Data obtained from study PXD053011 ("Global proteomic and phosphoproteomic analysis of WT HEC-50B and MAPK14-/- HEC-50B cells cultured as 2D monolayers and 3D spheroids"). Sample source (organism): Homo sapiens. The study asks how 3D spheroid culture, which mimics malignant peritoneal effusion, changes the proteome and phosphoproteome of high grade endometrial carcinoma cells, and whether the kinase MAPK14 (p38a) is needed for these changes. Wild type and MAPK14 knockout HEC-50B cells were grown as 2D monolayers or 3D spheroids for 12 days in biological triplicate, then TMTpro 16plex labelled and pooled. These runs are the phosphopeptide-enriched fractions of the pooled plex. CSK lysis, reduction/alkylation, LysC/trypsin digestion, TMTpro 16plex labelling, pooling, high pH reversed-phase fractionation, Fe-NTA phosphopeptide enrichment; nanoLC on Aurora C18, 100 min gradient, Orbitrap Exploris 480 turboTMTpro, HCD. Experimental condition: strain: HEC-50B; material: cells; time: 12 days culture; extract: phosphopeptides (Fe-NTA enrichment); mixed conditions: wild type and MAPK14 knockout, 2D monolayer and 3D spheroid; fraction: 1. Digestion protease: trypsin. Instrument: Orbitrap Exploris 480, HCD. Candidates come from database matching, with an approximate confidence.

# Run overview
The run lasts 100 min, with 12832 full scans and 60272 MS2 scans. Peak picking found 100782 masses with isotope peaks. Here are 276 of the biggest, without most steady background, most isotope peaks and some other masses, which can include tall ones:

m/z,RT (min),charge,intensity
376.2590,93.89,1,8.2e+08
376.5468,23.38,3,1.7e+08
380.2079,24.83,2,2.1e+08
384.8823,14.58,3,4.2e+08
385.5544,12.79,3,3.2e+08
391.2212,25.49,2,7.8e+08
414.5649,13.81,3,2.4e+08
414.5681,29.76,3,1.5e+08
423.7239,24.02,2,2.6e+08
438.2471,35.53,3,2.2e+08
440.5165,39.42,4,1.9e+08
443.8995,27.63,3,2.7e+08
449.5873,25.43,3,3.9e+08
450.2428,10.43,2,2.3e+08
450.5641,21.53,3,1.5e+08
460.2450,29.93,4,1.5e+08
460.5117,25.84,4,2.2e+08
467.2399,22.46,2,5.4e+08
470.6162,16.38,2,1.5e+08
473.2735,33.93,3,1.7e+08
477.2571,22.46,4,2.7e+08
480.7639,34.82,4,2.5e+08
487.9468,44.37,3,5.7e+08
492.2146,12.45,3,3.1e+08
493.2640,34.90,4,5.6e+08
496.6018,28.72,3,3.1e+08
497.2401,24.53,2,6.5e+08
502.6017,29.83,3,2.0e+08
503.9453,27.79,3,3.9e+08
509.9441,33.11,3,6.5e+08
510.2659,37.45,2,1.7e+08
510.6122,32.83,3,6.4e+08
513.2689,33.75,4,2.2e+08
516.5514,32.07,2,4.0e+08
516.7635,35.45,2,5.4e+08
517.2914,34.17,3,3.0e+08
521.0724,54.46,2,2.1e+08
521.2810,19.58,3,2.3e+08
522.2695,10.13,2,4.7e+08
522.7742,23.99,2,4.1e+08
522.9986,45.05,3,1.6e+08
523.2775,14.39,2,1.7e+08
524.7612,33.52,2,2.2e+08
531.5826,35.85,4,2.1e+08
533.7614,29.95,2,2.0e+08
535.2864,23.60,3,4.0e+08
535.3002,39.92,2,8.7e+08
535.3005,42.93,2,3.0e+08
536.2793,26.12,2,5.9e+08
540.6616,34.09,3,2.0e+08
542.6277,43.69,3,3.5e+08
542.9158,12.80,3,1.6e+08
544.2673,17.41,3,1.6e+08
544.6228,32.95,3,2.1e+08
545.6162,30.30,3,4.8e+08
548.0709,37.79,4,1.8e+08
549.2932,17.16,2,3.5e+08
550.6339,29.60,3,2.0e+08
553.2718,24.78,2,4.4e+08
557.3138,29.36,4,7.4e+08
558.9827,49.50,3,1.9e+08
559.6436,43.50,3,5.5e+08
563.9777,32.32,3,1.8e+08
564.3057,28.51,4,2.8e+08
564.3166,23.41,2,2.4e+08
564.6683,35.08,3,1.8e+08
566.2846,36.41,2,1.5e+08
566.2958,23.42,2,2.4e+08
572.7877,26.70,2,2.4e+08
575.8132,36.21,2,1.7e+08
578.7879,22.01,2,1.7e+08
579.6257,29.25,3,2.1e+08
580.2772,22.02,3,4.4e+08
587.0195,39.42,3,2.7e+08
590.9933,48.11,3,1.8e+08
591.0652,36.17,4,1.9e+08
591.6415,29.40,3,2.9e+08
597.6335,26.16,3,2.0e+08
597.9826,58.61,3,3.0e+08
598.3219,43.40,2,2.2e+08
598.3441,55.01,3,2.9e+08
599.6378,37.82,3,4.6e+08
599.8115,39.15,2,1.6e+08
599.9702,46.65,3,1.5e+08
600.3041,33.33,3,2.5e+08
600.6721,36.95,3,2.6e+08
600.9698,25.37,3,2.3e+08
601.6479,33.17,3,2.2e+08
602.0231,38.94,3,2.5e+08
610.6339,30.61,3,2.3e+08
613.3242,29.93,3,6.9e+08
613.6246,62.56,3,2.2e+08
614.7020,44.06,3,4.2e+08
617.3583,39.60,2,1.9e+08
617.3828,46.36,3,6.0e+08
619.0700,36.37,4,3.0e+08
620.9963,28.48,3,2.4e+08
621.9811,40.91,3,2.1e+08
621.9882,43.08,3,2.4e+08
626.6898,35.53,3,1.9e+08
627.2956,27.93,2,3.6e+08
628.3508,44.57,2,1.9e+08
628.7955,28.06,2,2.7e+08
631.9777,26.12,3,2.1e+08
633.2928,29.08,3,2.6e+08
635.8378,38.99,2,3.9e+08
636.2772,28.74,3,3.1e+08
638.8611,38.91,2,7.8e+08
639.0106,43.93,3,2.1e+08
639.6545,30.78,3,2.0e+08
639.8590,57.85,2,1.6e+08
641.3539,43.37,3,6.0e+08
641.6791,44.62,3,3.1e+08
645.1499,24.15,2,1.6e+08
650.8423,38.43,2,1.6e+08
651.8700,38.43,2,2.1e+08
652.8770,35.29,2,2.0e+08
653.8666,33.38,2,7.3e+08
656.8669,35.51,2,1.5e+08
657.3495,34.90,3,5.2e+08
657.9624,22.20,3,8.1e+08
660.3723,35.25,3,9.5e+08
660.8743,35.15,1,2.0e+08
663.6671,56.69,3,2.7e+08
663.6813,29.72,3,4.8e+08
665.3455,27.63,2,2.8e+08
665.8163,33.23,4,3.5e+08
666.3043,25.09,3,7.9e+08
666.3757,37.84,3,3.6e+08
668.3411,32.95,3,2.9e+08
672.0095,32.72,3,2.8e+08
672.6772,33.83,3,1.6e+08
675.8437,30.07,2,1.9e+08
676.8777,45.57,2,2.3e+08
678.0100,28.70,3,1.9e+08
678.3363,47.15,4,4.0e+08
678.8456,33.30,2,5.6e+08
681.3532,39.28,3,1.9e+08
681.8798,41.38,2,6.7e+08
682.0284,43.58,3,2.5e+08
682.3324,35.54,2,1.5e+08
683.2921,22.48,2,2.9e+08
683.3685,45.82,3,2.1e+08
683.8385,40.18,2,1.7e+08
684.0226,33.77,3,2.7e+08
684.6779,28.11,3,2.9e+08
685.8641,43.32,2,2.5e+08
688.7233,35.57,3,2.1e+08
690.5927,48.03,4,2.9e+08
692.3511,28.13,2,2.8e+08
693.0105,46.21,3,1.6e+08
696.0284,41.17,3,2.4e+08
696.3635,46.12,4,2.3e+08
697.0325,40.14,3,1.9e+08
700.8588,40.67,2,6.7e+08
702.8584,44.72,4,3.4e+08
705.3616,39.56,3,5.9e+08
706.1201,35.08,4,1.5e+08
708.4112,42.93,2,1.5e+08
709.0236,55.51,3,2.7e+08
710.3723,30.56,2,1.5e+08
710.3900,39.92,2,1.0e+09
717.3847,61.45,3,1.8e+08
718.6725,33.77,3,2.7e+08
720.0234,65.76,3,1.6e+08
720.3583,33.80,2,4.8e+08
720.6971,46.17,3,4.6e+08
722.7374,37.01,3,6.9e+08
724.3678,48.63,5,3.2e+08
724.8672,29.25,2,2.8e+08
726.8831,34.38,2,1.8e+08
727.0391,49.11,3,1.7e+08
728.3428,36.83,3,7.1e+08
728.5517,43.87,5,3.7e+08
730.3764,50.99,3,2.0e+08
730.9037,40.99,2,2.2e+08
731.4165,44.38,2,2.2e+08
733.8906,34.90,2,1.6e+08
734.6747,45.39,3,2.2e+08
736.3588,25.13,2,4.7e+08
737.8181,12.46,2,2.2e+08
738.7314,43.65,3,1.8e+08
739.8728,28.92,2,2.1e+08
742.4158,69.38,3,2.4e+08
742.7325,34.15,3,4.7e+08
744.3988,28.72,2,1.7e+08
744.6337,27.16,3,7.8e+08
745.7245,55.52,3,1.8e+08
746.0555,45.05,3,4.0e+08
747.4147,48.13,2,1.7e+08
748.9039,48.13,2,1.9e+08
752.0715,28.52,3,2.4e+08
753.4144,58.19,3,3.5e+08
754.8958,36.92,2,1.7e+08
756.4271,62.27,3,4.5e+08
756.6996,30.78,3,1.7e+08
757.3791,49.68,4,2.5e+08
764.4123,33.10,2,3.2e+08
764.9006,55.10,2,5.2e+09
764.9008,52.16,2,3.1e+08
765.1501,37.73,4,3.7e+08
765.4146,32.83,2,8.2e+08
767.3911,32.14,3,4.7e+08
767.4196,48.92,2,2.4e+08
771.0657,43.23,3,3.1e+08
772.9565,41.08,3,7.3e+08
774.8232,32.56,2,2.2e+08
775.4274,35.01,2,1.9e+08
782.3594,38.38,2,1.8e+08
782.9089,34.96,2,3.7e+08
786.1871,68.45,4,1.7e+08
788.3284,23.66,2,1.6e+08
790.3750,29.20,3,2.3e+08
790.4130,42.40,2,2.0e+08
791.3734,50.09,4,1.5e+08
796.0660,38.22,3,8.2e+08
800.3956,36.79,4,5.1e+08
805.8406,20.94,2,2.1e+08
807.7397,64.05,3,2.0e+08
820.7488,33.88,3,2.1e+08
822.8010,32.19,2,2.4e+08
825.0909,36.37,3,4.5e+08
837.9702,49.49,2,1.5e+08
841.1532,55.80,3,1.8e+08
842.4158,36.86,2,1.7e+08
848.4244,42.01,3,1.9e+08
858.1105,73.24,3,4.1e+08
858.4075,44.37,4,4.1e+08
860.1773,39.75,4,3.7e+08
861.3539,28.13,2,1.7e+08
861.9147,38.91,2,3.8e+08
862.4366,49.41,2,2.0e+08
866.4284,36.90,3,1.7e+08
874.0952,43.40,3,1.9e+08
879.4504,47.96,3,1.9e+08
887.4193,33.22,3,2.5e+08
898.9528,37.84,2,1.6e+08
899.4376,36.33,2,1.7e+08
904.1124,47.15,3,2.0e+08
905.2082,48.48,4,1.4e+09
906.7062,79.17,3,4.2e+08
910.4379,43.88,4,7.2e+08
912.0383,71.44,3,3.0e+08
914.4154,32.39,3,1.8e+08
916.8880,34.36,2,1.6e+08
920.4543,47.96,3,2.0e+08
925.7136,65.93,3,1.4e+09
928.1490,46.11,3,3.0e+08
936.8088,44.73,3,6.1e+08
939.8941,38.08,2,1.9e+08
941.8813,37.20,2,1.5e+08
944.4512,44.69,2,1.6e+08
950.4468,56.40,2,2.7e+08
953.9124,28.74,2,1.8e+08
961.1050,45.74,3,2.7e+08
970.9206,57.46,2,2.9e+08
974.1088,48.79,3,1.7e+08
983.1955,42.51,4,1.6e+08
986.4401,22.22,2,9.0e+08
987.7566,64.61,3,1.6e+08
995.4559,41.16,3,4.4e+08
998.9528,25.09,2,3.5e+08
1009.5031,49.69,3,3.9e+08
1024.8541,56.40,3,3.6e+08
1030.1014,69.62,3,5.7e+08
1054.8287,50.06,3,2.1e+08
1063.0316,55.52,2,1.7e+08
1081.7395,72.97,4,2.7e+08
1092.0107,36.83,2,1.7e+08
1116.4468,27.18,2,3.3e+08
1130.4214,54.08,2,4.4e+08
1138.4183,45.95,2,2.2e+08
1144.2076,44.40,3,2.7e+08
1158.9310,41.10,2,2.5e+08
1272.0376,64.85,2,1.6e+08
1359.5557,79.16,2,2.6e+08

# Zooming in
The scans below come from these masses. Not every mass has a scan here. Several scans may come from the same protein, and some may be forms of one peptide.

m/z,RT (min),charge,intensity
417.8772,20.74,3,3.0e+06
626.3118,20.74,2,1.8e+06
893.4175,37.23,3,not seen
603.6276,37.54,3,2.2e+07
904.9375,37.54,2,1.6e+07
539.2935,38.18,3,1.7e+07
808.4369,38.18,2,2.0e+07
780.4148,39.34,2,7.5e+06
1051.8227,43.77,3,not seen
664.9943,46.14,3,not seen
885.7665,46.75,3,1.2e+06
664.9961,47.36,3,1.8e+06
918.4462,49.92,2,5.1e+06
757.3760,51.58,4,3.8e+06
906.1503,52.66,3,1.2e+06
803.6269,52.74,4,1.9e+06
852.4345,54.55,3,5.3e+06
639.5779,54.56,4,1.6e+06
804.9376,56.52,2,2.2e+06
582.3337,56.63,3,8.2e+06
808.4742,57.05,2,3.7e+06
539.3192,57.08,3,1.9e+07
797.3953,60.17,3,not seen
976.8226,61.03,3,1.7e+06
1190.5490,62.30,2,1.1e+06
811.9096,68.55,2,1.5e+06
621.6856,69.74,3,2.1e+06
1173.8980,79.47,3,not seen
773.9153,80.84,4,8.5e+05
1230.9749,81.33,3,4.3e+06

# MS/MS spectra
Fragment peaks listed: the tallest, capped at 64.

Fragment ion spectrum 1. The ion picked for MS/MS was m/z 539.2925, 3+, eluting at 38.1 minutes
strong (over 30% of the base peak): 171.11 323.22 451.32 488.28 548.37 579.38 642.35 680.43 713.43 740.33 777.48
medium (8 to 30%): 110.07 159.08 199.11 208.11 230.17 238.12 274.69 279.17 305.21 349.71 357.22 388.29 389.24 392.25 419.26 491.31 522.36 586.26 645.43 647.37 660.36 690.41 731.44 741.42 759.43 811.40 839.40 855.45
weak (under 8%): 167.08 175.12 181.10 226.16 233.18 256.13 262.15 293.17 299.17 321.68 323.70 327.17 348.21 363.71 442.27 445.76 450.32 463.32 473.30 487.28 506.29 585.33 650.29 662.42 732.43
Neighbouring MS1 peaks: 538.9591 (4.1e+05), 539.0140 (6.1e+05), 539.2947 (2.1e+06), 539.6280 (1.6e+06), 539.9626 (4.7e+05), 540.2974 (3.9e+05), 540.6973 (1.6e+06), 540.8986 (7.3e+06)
Interpretation: (+304.21)-NS(+79.97)PGVPTGAK(+304.21)
ID confidence: confident, 99%
Next best: none
Fragment annotation:
mz,ion
579.38,y3
488.28,b2-H3PO4
451.32,y1
680.43,y4
171.11,int PT-CO
642.35,b4-H3PO4
740.33,b4
777.48,y5
389.24,y5(2+)
811.40,a5
199.11,int PT
741.42,b5-H3PO4
522.36,y2
419.26,b1
305.21,tag ion
839.40,b5
159.08,int TG
238.12,int PTG-H2O
586.26,b2
181.10,int PT-H2O
662.42,y4-H2O
256.13,int PTG
585.33,b3-H3PO4
327.17,int PTGA

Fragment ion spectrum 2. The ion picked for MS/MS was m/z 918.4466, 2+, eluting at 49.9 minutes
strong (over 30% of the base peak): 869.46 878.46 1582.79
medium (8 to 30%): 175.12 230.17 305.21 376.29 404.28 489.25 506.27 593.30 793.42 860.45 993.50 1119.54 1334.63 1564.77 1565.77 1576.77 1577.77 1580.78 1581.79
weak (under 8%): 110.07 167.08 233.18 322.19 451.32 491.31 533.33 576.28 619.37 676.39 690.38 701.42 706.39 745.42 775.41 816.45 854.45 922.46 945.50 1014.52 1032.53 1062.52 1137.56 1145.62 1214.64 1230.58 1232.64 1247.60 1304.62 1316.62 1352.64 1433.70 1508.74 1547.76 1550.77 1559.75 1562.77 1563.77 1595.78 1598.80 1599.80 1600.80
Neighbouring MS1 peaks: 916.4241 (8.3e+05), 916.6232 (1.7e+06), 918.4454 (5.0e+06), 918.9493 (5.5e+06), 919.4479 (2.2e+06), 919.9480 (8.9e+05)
Interpretation: (+304.21)-VSQGS(+79.97)AESLSPSFR
ID confidence: confident, 99%
Next best: none
Fragment annotation:
mz,ion
869.46,prec-H3PO4(2+)
1334.63,y13-H3PO4
404.28,b1
793.42,y7
506.27,y4
993.50,y9
305.21,tag ion
175.12,y1
376.29,a1
1119.54,y11-H3PO4
489.25,y4-NH3
593.30,y5
745.42,b5-H3PO4
1232.64,b10-H3PO4
619.37,b3
491.31,b2
945.50,b7-H3PO4
1032.53,b8-H3PO4
1247.60,y12-H3PO4
922.46,y8
706.39,y6
1062.52,y10-H3PO4
1145.62,b9-H3PO4
816.45,b6-H3PO4
322.19,y2
775.41,y7-H2O
576.28,y5-NH3
676.39,b4

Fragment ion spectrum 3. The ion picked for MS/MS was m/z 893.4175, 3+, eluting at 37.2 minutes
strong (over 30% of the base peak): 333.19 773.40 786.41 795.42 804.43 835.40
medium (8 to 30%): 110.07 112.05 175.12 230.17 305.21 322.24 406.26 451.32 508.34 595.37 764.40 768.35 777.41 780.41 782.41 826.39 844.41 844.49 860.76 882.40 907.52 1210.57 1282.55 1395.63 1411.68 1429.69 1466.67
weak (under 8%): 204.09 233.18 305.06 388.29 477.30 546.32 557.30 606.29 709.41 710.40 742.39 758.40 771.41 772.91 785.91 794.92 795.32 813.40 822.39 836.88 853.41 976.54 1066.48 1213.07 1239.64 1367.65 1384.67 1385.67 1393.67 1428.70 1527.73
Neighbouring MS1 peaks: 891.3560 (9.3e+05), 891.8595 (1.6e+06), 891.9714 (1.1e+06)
Interpretation: (+304.21)-TC(+57.02)SDGGPSSELAHS(+79.97)PTNSGK(+304.21) at M+1
ID confidence: confident, 99%
Next best: none
Fragment annotation:
mz,ion
907.52,y6
882.40,b6
110.07,imm H
768.35,b4
595.37,y3
1466.67,b12
406.26,b1
1395.63,b11
305.21,tag ion
1282.55,b10
508.34,y2
451.32,y1
1367.65,a11
557.30,y8-H3PO4(2+)
976.54,y7-H3PO4
836.88,b14-H3PO4(2+)
709.41,y4
1066.48,b8
606.29,y8(2+)

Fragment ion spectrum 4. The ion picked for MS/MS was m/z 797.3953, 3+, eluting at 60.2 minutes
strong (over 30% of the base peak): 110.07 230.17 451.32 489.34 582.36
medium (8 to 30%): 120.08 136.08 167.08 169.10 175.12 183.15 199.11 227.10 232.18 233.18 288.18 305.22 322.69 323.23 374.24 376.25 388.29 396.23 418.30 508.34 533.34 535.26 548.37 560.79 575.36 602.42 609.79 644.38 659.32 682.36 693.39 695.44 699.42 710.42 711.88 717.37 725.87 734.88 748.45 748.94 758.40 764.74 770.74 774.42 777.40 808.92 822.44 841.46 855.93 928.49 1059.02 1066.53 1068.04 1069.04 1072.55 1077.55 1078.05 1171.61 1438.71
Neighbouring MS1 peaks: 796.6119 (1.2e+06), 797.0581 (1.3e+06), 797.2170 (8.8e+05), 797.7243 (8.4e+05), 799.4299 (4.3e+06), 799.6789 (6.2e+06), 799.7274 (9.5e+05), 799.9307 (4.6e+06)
Interpretation: (+304.21)-NRS(+79.97)FPTMVGSSMQMK(+304.21) at M+1
ID confidence: confident, 99%
Next best: none
Fragment annotation:
mz,ion
451.32,y1
582.36,y2
305.22,tag ion
322.69,b3-H3PO4(2+)
120.08,imm F
1072.55,y7
396.23,b4-H3PO4(2+)
710.42,y3
644.38,b3-H3PO4
725.87,b11-H3PO4(2+)
693.39,y3-NH3
841.46,y4
928.49,y5
609.79,b7(2+)
535.26,b6-H2O(2+)
575.36,b2
560.79,b7-H3PO4(2+)
682.36,b10-H3PO4(2+)
1171.61,y8
288.18,b2(2+)
659.32,b8(2+)

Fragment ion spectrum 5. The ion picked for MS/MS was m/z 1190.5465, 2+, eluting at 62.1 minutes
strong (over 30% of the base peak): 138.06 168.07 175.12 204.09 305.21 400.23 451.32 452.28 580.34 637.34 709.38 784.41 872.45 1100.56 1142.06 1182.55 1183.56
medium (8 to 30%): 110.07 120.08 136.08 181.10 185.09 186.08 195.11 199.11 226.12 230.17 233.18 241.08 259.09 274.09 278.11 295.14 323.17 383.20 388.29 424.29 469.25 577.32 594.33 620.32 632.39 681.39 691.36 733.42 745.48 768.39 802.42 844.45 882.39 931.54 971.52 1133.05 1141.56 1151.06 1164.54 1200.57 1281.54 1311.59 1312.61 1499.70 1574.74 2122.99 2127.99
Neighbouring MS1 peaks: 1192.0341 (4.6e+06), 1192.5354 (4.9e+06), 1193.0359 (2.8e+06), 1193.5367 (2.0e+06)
Interpretation: (+304.21)-FQEYVEPGEDFPAS(+79.97)PQR
ID confidence: confident, 99%
Next best: none
Fragment annotation:
mz,ion
784.41,y7-H3PO4
400.23,y3
709.38,b3
1183.56,y11-H3PO4 M+1
1182.55,y11-H3PO4
452.28,b1
872.45,b4
1100.56,b6
175.12,y1
305.21,tag ion
580.34,b2
637.34,y6-H3PO4
971.52,b5
136.08,imm Y
469.25,y4-H3PO4
226.12,int PQ
120.08,imm F
1141.56,prec-H3PO4(2+)
383.20,y3-NH3
844.45,a4
424.29,a1
1311.59,y12-H3PO4
681.39,a3
882.39,y7

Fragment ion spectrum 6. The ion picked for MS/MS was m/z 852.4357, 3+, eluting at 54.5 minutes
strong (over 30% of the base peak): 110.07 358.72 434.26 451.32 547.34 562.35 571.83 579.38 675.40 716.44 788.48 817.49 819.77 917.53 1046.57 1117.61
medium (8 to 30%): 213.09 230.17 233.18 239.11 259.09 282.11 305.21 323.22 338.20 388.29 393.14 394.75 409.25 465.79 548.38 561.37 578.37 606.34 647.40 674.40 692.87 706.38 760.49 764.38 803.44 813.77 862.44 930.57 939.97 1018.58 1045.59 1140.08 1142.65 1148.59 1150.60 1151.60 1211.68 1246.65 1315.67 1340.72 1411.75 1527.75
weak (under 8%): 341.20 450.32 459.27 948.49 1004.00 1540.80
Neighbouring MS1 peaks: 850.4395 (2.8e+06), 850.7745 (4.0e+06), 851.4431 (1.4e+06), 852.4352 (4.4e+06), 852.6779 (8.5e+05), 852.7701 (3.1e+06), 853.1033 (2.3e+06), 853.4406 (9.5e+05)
Interpretation: (+304.21)-ELQLEEAES(+79.97)PDITHQK(+304.21)
ID confidence: confident, 99%
Next best: none
Fragment annotation:
mz,ion
451.32,y1
675.40,b3
579.38,y2
819.77,prec-H3PO4(3+)
1046.57,b6
716.44,y3
917.53,b5
110.07,imm H
788.48,b4
434.26,b1
1117.61,b7
817.49,y4
358.72,y3(2+)
547.34,b2
571.83,y7(2+)
562.35,y2-NH3
1315.67,b9-H3PO4
305.21,tag ion
409.25,y4(2+)
1142.65,y7
1527.75,b11-H3PO4
1246.65,b8
930.57,y5
239.11,int TH
606.34,y8-H3PO4(2+)
1045.59,y6
465.79,y5(2+)
213.09,int PD
561.37,y2-H2O
1340.72,y9-H3PO4
1411.75,y10-H3PO4
647.40,a3
1018.58,a6
259.09,int EE
1211.68,y8-H3PO4
706.38,y10-H3PO4(2+)
939.97,b14-H3PO4(2+)
760.49,a4
1540.80,y11-H3PO4
1004.00,b15-H3PO4(2+)

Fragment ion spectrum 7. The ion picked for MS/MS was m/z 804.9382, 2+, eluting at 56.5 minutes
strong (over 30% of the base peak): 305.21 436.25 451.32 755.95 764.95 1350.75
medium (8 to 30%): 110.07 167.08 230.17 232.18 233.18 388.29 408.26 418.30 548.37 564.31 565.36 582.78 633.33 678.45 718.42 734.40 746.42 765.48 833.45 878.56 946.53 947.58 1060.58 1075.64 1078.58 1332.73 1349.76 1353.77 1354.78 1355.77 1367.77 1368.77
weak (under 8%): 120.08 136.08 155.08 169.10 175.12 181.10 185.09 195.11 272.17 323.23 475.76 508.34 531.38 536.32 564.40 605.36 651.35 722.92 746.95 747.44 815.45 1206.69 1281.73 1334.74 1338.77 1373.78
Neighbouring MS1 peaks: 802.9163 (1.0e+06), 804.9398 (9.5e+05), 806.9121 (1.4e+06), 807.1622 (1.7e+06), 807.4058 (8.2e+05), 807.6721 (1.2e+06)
Interpretation: (+304.21)-MQS(+79.97)LSLNK(+304.21)
ID confidence: confident, 99%
Next best: none
Fragment annotation:
mz,ion
755.95,prec-H3PO4(2+)
451.32,y1
305.21,tag ion
436.25,b1
565.36,y2
633.33,b3-H3PO4
765.48,y4
746.42,b4-H3PO4
564.31,b2
678.45,y3
1060.58,b7-H3PO4
946.53,b6-H3PO4
947.58,y6-H3PO4
1075.64,y7-H3PO4
408.26,a1
833.45,b5-H3PO4
878.56,y5
536.32,a2

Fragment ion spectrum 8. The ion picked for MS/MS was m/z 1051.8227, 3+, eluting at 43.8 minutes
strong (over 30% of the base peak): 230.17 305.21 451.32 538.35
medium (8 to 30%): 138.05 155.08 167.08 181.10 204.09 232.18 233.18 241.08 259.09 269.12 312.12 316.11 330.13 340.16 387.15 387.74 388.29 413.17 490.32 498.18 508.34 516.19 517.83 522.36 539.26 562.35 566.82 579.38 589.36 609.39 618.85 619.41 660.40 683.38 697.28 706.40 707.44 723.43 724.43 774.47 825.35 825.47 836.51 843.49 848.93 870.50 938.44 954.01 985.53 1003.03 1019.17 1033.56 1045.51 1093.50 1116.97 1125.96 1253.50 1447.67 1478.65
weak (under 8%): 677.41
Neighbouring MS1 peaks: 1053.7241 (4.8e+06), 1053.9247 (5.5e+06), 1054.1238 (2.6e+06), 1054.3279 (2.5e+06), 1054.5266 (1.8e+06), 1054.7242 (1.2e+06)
Interpretation: (+304.21)-K(+304.21)S(+79.97)LDSDESEDEEDDYQQK(+304.21) at M+1
ID confidence: fairly confident, 95%
Next best: none
Fragment annotation:
mz,ion
451.32,y1
305.21,tag ion
579.38,y2
517.83,b4-H3PO4(2+)
870.50,y4
562.35,y2-NH3
618.85,b6-H3PO4(2+)
848.93,b10-H3PO4(2+)
707.44,y3
985.53,y5
566.82,b4(2+)
683.38,b7-H3PO4(2+)

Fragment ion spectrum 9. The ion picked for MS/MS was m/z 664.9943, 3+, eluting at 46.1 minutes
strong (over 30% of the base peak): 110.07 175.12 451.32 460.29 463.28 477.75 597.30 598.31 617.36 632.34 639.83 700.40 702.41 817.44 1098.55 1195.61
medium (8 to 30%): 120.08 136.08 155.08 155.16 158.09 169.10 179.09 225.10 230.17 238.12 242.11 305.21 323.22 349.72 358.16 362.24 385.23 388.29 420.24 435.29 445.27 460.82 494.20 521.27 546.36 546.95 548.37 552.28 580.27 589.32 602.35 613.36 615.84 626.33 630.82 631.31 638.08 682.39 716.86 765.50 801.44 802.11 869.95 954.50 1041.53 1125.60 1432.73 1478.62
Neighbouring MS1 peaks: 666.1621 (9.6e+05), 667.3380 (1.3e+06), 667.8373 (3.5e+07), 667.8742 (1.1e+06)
Interpretation: (+304.21)-GTPGT(+79.97)PGSHDLETALR
ID confidence: confident, 99%
Next best: none
Fragment annotation:
mz,ion
817.44,y7
110.07,imm H
463.28,b2
702.41,y6
700.40,b5-H3PO4
175.12,y1
477.75,y8(2+)
1098.55,y10
460.29,y4
598.31,y11(2+)
639.83,y12-H3PO4(2+)
1195.61,y11
632.34,prec-H3PO4(3+)
617.36,b4
597.30,b10-H3PO4(2+)
305.21,tag ion
1041.53,y9
954.50,y8
362.24,b1
716.86,y14-H3PO4(2+)
435.29,a2
225.10,int SH
158.09,y1-NH3
521.27,y9(2+)
155.08,int PG
358.16,int DLE
445.27,b2-H2O
242.11,int PGS
494.20,int PGSHD

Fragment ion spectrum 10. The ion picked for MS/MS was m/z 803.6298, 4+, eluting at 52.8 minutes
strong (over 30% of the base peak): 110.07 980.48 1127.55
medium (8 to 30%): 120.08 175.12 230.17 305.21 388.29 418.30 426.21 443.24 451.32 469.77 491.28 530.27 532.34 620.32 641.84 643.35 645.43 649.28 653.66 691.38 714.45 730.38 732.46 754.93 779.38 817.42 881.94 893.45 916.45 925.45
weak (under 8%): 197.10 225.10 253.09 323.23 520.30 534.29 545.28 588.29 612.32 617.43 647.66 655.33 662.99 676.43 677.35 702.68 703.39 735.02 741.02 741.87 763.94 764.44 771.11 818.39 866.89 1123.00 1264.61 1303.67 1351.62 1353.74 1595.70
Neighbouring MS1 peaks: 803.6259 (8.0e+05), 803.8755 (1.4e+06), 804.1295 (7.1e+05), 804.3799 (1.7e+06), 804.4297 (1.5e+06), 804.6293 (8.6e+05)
Interpretation: (+304.21)-LNLSHS(+79.97)ETNVHDESHFSYSLSPGNR
ID confidence: fairly confident, 90%
Next best: none
Fragment annotation:
mz,ion
110.07,imm H
980.48,y9
1127.55,y10
730.38,y7
732.46,b4
893.45,y8
532.34,b2
530.27,y5
443.24,y4
645.43,b3
817.42,b12-H3PO4(2+)
643.35,y6
925.45,b14-H3PO4(2+)
641.84,b9-H3PO4(2+)
120.08,imm F
469.77,b6-H3PO4(2+)
426.21,y4-NH3
881.94,b13-H3PO4(2+)
305.21,tag ion
691.38,b10-H3PO4(2+)
418.30,b1
714.45,b4-H2O
175.12,y1
1264.61,y11
617.43,a3
866.89,y15(2+)
1123.00,y20-H3PO4(2+)
225.10,int SH
534.29,b7-H3PO4(2+)
197.10,int SH-CO
253.09,int HD
1595.70,y14

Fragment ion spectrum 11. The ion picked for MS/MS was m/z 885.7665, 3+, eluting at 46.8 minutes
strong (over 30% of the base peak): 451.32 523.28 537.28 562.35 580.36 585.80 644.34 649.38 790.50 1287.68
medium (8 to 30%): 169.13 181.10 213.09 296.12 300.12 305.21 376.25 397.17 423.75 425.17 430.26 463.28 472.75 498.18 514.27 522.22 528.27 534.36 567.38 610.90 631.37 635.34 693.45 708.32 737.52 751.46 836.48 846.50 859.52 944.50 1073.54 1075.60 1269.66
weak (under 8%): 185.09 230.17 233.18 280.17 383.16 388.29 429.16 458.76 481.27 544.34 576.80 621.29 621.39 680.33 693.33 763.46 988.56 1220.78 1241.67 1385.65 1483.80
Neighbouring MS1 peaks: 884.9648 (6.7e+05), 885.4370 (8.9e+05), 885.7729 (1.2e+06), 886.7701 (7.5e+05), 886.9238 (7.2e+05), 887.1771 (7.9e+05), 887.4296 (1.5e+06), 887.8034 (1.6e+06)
Interpretation: not identified

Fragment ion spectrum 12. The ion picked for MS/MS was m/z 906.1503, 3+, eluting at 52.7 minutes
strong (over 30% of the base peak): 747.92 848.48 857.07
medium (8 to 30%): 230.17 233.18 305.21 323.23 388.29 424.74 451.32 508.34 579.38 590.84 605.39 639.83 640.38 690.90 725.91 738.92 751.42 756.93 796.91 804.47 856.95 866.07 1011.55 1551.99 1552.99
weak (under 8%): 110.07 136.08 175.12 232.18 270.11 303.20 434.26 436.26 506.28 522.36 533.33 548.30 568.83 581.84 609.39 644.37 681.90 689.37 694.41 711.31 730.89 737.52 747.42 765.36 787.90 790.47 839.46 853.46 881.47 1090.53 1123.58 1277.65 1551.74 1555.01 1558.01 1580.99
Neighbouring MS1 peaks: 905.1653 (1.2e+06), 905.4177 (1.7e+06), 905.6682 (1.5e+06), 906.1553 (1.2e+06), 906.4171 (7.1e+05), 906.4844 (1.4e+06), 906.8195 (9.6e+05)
Interpretation: (+304.21)-K(+304.21)TSAS(+79.97)DVTNIYPGDAGK(+304.21)
ID confidence: leaning, 65%
Next best: (+304.21)-K(+304.21)TS(+79.97)ASDVTNIYPGDAGK(+304.21) [doubtful, 30%]; (+304.21)-K(+304.21)T(+79.97)SASDVTNIYPGDAGK(+304.21) [doubtful, 5%]
Fragment annotation (top candidate):
mz,ion
848.48,y6
747.92,b9-H3PO4(2+)
451.32,y1
508.34,y2
579.38,y3
796.91,b9(2+)
590.84,b6-H3PO4(2+)
305.21,tag ion
1011.55,y7
424.74,y6(2+)
804.47,b10-H3PO4(2+)
751.42,y5
639.83,b6(2+)
690.90,b8-H3PO4(2+)
640.38,b7-H3PO4(2+)
737.52,b1
853.46,b10(2+)
787.90,b9-H2O(2+)
136.08,imm Y
689.37,b7(2+)
694.41,y4
506.28,y7(2+)
270.11,int PGD
533.33,b5-H3PO4(2+)
730.89,b8-H2O(2+)

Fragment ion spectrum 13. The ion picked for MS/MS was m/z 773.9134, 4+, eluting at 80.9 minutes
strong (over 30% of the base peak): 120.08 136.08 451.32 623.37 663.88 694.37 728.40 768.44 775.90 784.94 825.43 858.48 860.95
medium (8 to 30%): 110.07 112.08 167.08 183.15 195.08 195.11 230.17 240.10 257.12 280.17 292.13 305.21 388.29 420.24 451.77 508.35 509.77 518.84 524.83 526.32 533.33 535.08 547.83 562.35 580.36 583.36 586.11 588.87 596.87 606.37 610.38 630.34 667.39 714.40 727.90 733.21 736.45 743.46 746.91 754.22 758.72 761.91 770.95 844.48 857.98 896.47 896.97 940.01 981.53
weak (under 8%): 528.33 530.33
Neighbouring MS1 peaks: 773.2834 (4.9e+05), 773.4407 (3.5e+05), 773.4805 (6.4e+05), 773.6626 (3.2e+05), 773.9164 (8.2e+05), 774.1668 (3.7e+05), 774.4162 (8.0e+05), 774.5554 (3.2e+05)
Interpretation: (+304.21)-DQYLGHLQQYVAAYQQLTSEK(+304.21) at M+1
ID confidence: fairly confident, 90%
Next best: none
Fragment annotation:
mz,ion
136.08,imm Y
694.37,b9(2+)
451.32,y1
775.90,b10(2+)
860.95,b12(2+)
768.44,y4
825.43,b11(2+)
667.39,y3
630.34,b8(2+)
509.77,b6(2+)
110.07,imm H
580.36,y2
896.97,b13(2+) M+1
305.21,tag ion
896.47,b13(2+)
562.35,y2-H2O
420.24,b1

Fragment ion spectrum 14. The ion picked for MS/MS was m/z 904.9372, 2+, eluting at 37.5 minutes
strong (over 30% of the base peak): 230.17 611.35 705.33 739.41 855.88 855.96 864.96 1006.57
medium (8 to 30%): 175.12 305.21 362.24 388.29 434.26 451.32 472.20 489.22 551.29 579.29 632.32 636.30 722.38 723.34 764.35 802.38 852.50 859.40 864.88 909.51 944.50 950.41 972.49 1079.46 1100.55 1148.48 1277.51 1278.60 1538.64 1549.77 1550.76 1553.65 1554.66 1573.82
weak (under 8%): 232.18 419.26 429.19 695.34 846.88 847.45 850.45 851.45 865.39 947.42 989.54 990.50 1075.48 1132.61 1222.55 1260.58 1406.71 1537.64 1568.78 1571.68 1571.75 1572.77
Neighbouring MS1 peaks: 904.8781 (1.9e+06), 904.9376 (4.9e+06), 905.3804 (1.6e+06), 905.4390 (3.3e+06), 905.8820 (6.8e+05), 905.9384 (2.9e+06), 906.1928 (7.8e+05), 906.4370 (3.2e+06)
Interpretation: (+304.21)-GGC(+57.02)GS(+79.97)PGLQC(+57.02)K(+304.21)
ID confidence: confident, 99%
Next best: none
Fragment annotation:
mz,ion
705.33,b5-H3PO4
1006.57,y6
855.96,prec-H3PO4(2+)
611.35,y2
739.41,y3
305.21,tag ion
451.32,y1
636.30,b4
579.29,b3
1100.55,b9-H3PO4
972.49,b8-H3PO4
909.51,y5
859.40,b7-H3PO4
551.29,a3
362.24,b1
722.38,y3-NH3
852.50,y4
802.38,b6-H3PO4
1132.61,y8-H3PO4
419.26,b2
989.54,y6-NH3
1260.58,b10-H3PO4

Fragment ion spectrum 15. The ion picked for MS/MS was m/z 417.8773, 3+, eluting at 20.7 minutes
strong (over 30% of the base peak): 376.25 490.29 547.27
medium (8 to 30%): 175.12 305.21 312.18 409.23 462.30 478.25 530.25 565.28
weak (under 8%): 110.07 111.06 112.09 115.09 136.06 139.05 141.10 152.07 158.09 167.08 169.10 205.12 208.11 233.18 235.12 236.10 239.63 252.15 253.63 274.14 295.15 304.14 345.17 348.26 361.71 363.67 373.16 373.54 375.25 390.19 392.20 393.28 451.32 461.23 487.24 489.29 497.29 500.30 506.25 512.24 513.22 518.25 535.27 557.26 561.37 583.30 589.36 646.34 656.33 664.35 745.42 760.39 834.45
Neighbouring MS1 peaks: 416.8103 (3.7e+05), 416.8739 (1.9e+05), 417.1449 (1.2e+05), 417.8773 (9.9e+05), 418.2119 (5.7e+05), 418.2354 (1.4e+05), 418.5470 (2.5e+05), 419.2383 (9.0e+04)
Interpretation: (+304.21)-ANVSS(+79.97)PHR
ID confidence: confident, 99%
Next best: none
Fragment annotation:
mz,ion
490.29,b2
376.25,b1
175.12,y1
409.23,y3
305.21,tag ion
462.30,a2
565.28,y5-H3PO4
530.25,b7-H2O(2+)
478.25,y4-H3PO4
312.18,y2
348.26,a1
239.63,y4-H3PO4(2+)
205.12,y3(2+)
589.36,b3
110.07,imm H
561.37,a3
112.09,imm R-NH3
235.12,int PH
158.09,y1-NH3
295.15,y2-NH3
392.20,y3-NH3
745.42,b5-H3PO4
664.35,y6-H3PO4

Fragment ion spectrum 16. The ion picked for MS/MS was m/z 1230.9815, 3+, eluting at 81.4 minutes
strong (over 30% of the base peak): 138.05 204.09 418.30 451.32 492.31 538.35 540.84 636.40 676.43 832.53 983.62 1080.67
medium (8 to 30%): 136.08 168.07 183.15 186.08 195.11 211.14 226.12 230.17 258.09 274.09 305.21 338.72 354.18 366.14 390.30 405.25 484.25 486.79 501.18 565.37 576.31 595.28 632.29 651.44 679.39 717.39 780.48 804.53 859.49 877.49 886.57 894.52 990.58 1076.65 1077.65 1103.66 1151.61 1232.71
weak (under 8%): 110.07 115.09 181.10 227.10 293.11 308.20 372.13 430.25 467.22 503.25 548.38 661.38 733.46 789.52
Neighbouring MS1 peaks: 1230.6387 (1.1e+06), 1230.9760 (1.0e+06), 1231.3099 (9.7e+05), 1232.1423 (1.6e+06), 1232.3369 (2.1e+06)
Interpretation: (+304.21)-LFAPVPFPSGSTEDVS(+79.97)PSGPQQPPPLPQK(+304.21) at M+1
ID confidence: tentative, 40%
Next best: (+304.21)-LFAPVPFPS(+79.97)GSTEDVSPSGPQQPPPLPQK(+304.21) at M+1 [doubtful, 20%]; (+304.21)-LFAPVPFPSGS(+79.97)TEDVSPSGPQQPPPLPQK(+304.21) at M+1 [doubtful, 15%]; (+304.21)-LFAPVPFPSGSTEDVSPS(+79.97)GPQQPPPLPQK(+304.21) at M+1 [doubtful, 10%]
Fragment annotation (top candidate):
mz,ion
676.43,y3
1080.67,y7
832.53,b5
636.40,b3
983.62,y6
451.32,y1
540.84,y7(2+)
418.30,b1
492.31,y6(2+)
565.37,b2
886.57,y5
1077.65,b7 M+1
595.28,int PSGPQQ
211.14,int PL
183.15,int PL-CO
338.72,y3(2+)
305.21,tag ion
226.12,int PQ
1076.65,b7
405.25,int PPPL
804.53,a5
354.18,int PQQ
390.30,a1
195.11,int PP
308.20,int PPL
467.22,int PSGPQ
733.46,b4
789.52,y4

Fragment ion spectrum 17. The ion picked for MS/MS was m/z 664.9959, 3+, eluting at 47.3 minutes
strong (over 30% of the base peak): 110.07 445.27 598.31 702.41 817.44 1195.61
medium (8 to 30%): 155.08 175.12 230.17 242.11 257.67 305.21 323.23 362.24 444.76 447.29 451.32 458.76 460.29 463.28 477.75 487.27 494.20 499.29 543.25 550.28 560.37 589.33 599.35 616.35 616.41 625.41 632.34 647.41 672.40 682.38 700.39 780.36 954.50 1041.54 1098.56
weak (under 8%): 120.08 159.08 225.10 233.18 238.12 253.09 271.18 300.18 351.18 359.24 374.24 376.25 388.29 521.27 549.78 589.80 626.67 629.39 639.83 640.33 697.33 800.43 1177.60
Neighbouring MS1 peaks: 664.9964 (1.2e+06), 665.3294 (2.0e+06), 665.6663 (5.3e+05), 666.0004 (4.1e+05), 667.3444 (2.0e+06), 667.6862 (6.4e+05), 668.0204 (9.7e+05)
The same precursor as scan 9. A modification may sit on another residue here, which would move the fragments between the two sites. The peaks in common include that scan's y7, y8, y8(2+), y9, y9(2+), y10, y11 and y11(2+).
Interpretation: (+304.21)-GT(+79.97)PGTPGSHDLETALR
ID confidence: confident, 99%
Next best: none
Fragment annotation:
mz,ion
445.27,b2-H3PO4
110.07,imm H
817.44,y7
702.41,y6
1195.61,y11
598.31,y11(2+)
460.29,y4
175.12,y1
700.39,b5-H3PO4
1098.56,y10
155.08,int PG
543.25,b2
589.33,y5
362.24,b1
954.50,y8
477.75,y8(2+)
780.36,b5-H2O
494.20,int PGSHD
305.21,tag ion
1041.54,y9
242.11,int PGS
599.35,b4-H3PO4
632.34,prec-H3PO4(3+)
640.33,y12-H2O(2+) M+1
359.24,y3
521.27,y9(2+)
639.83,y12-H2O(2+)
697.33,b4
159.08,int GT
225.10,int SH
253.09,int HD
549.78,y10(2+)
1177.60,y11-H2O
271.18,y2-NH3

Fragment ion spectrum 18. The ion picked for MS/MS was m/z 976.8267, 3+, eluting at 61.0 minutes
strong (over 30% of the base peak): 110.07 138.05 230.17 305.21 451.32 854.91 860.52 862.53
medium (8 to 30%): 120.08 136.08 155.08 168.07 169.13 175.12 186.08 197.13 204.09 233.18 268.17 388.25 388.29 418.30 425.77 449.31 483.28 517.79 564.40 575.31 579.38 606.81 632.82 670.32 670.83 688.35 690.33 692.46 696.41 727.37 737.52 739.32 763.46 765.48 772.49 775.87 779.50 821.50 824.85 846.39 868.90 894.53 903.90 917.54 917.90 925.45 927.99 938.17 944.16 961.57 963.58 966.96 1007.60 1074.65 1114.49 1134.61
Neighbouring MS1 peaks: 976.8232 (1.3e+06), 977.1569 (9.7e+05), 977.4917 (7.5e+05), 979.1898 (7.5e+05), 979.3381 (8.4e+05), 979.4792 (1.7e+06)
Interpretation: (+304.21)-RNESS(+79.97)SSVQNYFHLDSLQK(+304.21) at M+1
ID confidence: doubtful, 30%
Next best: (+304.21)-RNES(+79.97)SSSVQNYFHLDSLQK(+304.21) at M+1 [doubtful, 25%]; (+304.21)-RNESSSS(+79.97)VQNYFHLDSLQK(+304.21) at M+1 [doubtful, 15%]; (+304.21)-RNESSS(+79.97)SVQNYFHLDSLQK(+304.21) at M+1 [doubtful, 15%]
Fragment annotation (top candidate):
mz,ion
451.32,y1
110.07,imm H
305.21,tag ion
579.38,y2
894.53,y5
692.46,y3
779.50,y4
1007.60,y6
120.08,imm F
136.08,imm Y
1114.49,b7-H2O
688.35,b10-H3PO4(2+)

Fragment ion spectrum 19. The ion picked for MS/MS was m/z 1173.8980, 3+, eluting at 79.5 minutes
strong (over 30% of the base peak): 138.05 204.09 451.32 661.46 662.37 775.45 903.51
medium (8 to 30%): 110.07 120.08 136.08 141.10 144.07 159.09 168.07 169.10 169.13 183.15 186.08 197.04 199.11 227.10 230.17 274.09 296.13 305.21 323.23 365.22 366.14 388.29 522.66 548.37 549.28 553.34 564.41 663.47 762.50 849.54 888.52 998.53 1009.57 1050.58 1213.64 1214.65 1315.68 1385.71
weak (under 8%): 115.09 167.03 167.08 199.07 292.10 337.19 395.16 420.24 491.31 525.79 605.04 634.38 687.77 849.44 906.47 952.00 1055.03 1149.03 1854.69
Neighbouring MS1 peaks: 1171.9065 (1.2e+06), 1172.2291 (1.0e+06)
Interpretation: (+304.21)-DELLQFYTSAAEESEPES(+79.97)VC(+57.02)STPLK(+304.21) at M+1
ID confidence: doubtful, 30%
Next best: (+304.21)-DELLQFYTS(+79.97)AAEESEPESVC(+57.02)STPLK(+304.21) at M+1 [doubtful, 30%]; (+304.21)-DELLQFYTSAAEES(+79.97)EPESVC(+57.02)STPLK(+304.21) at M+1 [doubtful, 20%]; (+304.21)-DELLQFYT(+79.97)SAAEESEPESVC(+57.02)STPLK(+304.21) at M+1 [doubtful, 20%]
Fragment annotation (top candidate):
mz,ion
661.46,y3
451.32,y1
775.45,b4
903.51,b5
662.37,b3
1009.57,y6
1050.58,b6
305.21,tag ion
1214.65,b7 M+1
136.08,imm Y
762.50,y4
120.08,imm F
849.54,y5
564.41,y2
1213.64,b7
549.28,b2
420.24,b1
634.38,a3

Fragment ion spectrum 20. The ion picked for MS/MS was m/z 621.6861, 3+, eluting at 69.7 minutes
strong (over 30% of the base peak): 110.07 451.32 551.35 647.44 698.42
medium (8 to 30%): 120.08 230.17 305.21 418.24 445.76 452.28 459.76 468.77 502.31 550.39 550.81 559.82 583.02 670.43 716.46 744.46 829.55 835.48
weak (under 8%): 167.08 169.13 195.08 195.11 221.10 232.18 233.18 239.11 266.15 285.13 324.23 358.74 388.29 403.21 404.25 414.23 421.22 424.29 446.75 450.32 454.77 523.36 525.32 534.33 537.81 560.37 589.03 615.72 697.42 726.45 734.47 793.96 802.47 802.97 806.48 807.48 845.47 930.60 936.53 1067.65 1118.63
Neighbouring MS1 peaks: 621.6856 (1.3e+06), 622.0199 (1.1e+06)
Interpretation: unidentified

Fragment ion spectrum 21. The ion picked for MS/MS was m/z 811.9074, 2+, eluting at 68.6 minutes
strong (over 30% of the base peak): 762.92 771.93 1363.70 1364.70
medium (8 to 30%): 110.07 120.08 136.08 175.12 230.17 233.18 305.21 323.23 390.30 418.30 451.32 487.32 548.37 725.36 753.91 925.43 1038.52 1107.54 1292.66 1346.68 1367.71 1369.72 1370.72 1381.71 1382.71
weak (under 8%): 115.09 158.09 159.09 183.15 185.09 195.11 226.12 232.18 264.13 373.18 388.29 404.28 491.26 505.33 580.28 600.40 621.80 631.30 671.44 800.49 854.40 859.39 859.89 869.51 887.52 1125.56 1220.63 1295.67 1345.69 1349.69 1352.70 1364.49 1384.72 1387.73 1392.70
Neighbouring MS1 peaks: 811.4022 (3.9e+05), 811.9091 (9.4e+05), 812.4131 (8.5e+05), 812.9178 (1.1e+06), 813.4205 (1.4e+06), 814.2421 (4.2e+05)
Interpretation: (+304.21)-LS(+79.97)LAESFTNTR
ID confidence: confident, 99%
Next best: none
Fragment annotation:
mz,ion
762.92,prec-H3PO4(2+)
120.08,imm F
725.36,y6
305.21,tag ion
1038.52,y9
1107.54,y10-H3PO4
175.12,y1
418.30,b1
487.32,b2-H3PO4
390.30,a1
854.40,y7
600.40,b3-H3PO4
800.49,b5-H3PO4
887.52,b6-H3PO4
373.18,y3-NH3
671.44,b4-H3PO4
158.09,y1-NH3
491.26,y4

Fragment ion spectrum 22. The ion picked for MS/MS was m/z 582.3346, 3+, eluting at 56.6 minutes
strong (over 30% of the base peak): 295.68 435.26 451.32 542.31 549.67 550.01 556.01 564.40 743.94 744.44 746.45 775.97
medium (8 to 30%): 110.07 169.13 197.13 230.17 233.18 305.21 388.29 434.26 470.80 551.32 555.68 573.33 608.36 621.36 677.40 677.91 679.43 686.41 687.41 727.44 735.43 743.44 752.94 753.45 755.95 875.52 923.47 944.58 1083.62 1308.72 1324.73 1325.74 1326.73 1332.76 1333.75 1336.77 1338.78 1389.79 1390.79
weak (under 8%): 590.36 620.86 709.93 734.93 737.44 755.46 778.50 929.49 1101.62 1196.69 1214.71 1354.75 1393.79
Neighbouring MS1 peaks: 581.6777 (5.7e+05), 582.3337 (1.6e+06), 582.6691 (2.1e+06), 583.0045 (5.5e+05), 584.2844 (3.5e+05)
Interpretation: (+304.21)-ERLPS(+79.97)VDLK(+304.21)
ID confidence: confident, 99%
Next best: none
Fragment annotation:
mz,ion
550.01,prec-H3PO4(3+) M+1
549.67,prec-H3PO4(3+)
295.68,b2(2+)
451.32,y1
542.31,b7-H3PO4(2+)
435.26,b5-H3PO4(2+)
564.40,y2
686.41,b3-NH3
573.33,b2-NH3
1083.62,b7-H3PO4
679.43,y3
305.21,tag ion
944.58,y6-H3PO4
434.26,b1
590.36,b2
1196.69,b8-H3PO4
778.50,y4

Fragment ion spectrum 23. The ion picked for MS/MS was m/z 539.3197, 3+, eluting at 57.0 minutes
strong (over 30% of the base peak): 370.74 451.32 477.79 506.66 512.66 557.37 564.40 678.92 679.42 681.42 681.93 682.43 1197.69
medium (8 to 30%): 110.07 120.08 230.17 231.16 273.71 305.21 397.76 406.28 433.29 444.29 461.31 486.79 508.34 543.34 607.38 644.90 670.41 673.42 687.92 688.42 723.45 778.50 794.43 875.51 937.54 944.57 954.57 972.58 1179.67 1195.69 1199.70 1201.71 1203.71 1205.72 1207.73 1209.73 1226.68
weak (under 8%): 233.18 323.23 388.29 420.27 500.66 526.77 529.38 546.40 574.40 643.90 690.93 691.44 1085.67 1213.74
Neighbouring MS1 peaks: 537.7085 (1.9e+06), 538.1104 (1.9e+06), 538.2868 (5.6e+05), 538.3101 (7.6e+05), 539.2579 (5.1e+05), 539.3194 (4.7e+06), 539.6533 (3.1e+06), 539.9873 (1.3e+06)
Against scan 22, the neutral mass is about 129.04 Da lighter. Recurring here: scan 22's y1, y2 and y4. Shifted by that mass, divided by the ion's charge: that scan's b2 to 461.31 (b1 here), b2(2+) to 231.16 (b1(2+) here).
Interpretation: (+304.21)-RLPS(+79.97)VDLK(+304.21)
ID confidence: confident, 99%
Next best: none
Fragment annotation:
mz,ion
506.66,prec-H3PO4(3+)
477.79,b6-H3PO4(2+)
564.40,y2
370.74,b4-H3PO4(2+)
451.32,y1
557.37,b2-NH3
954.57,b6-H3PO4
231.16,b1(2+)
305.21,tag ion
944.57,y6-H3PO4
461.31,b1
778.50,y4
574.40,b2
526.77,b6(2+)
420.27,b5-H3PO4(2+)
546.40,a2

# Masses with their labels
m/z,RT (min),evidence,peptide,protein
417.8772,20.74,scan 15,(+304.21)-ANVSS(+79.97)PHR,PSMF1
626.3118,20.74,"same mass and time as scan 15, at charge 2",(+304.21)-ANVSS(+79.97)PHR,PSMF1
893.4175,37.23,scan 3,(+304.21)-TC(+57.02)SDGGPSSELAHS(+79.97)PTNSGK(+304.21) at M+1,PRAG1
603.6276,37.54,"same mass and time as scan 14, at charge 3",(+304.21)-GGC(+57.02)GS(+79.97)PGLQC(+57.02)K(+304.21),PRAG1
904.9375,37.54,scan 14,(+304.21)-GGC(+57.02)GS(+79.97)PGLQC(+57.02)K(+304.21),PRAG1
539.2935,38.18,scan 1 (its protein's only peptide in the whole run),(+304.21)-NS(+79.97)PGVPTGAK(+304.21),GOLGA2 (rests on one peptide)
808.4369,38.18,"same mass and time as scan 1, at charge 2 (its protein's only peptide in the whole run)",(+304.21)-NS(+79.97)PGVPTGAK(+304.21),GOLGA2 (rests on one peptide)
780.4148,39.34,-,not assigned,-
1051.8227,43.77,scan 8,(+304.21)-K(+304.21)S(+79.97)LDSDESEDEEDDYQQK(+304.21) at M+1,PDAP1
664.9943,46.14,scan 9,(+304.21)-GTPGT(+79.97)PGSHDLETALR,TRAK1
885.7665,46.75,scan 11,not assigned,-
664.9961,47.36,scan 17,(+304.21)-GT(+79.97)PGTPGSHDLETALR,TRAK1
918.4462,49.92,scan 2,(+304.21)-VSQGS(+79.97)AESLSPSFR,PRAG1
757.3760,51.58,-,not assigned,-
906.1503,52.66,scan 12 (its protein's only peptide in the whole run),(+304.21)-K(+304.21)TSAS(+79.97)DVTNIYPGDAGK(+304.21) (site uncertain),RAB3GAP1 (or a close relative) (rests on one peptide)
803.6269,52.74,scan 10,(+304.21)-LNLSHS(+79.97)ETNVHDESHFSYSLSPGNR,PRAG1
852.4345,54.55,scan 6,(+304.21)-ELQLEEAES(+79.97)PDITHQK(+304.21),TRAK1
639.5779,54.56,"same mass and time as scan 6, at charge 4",(+304.21)-ELQLEEAES(+79.97)PDITHQK(+304.21),TRAK1
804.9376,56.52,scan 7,(+304.21)-MQS(+79.97)LSLNK(+304.21),PDAP1
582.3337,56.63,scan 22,(+304.21)-ERLPS(+79.97)VDLK(+304.21),SLC20A1
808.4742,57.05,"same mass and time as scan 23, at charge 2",(+304.21)-RLPS(+79.97)VDLK(+304.21),SLC20A1
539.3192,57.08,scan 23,(+304.21)-RLPS(+79.97)VDLK(+304.21),SLC20A1
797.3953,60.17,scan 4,(+304.21)-NRS(+79.97)FPTMVGSSMQMK(+304.21) at M+1,TRAK1
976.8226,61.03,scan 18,(+304.21)-RNESS(+79.97)SSVQNYFHLDSLQK(+304.21) at M+1 (site uncertain),TRAK1
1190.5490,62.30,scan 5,(+304.21)-FQEYVEPGEDFPAS(+79.97)PQR,DYNC1LI1
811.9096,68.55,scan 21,(+304.21)-LS(+79.97)LAESFTNTR,TRAK1
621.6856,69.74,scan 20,not assigned,-
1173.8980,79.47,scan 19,(+304.21)-DELLQFYTSAAEESEPES(+79.97)VC(+57.02)STPLK(+304.21) at M+1 (site uncertain),TRAK1
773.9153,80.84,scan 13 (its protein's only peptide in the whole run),(+304.21)-DQYLGHLQQYVAAYQQLTSEK(+304.21) at M+1,GOLGA2 (rests on one peptide)
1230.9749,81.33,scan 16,(+304.21)-LFAPVPFPSGSTEDVS(+79.97)PSGPQQPPPLPQK(+304.21) at M+1 (site uncertain),PRAG1

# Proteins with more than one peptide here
- Scans 1 and 13: 2 peptides of Golgin subfamily A member 2 (GOLGA2, Q08379). These scans cover residues 36-45 and 613-633 of its 1002 residues.
- Scans 2, 3, 10, 14 and 16: 5 peptides of Inactive tyrosine-protein kinase PRAG1 (PRAG1, Q86YV5). These scans cover residues 736-749, 769-788, 790-818, 847-871 and 903-913 of its 1406 residues.
- Scans 4, 6, 9, 17, 18, 19 and 21: 6 peptides of Trafficking kinesin-binding protein 1 (TRAK1, Q9UPV9). These scans cover residues 172-215, 385-400, 485-500, 718-728 and 917-931 of its 953 residues.
- Scans 7 and 8: 2 peptides of 28 kDa heat- and acid-stable phosphoprotein (PDAP1, Q13442). These scans cover residues 56-73 and 174-181 of its 181 residues.
- Scans 22 and 23: 2 peptides of Sodium-dependent phosphate transporter 1 (SLC20A1, Q8WUM9). These scans cover residues 331-339 of its 679 residues.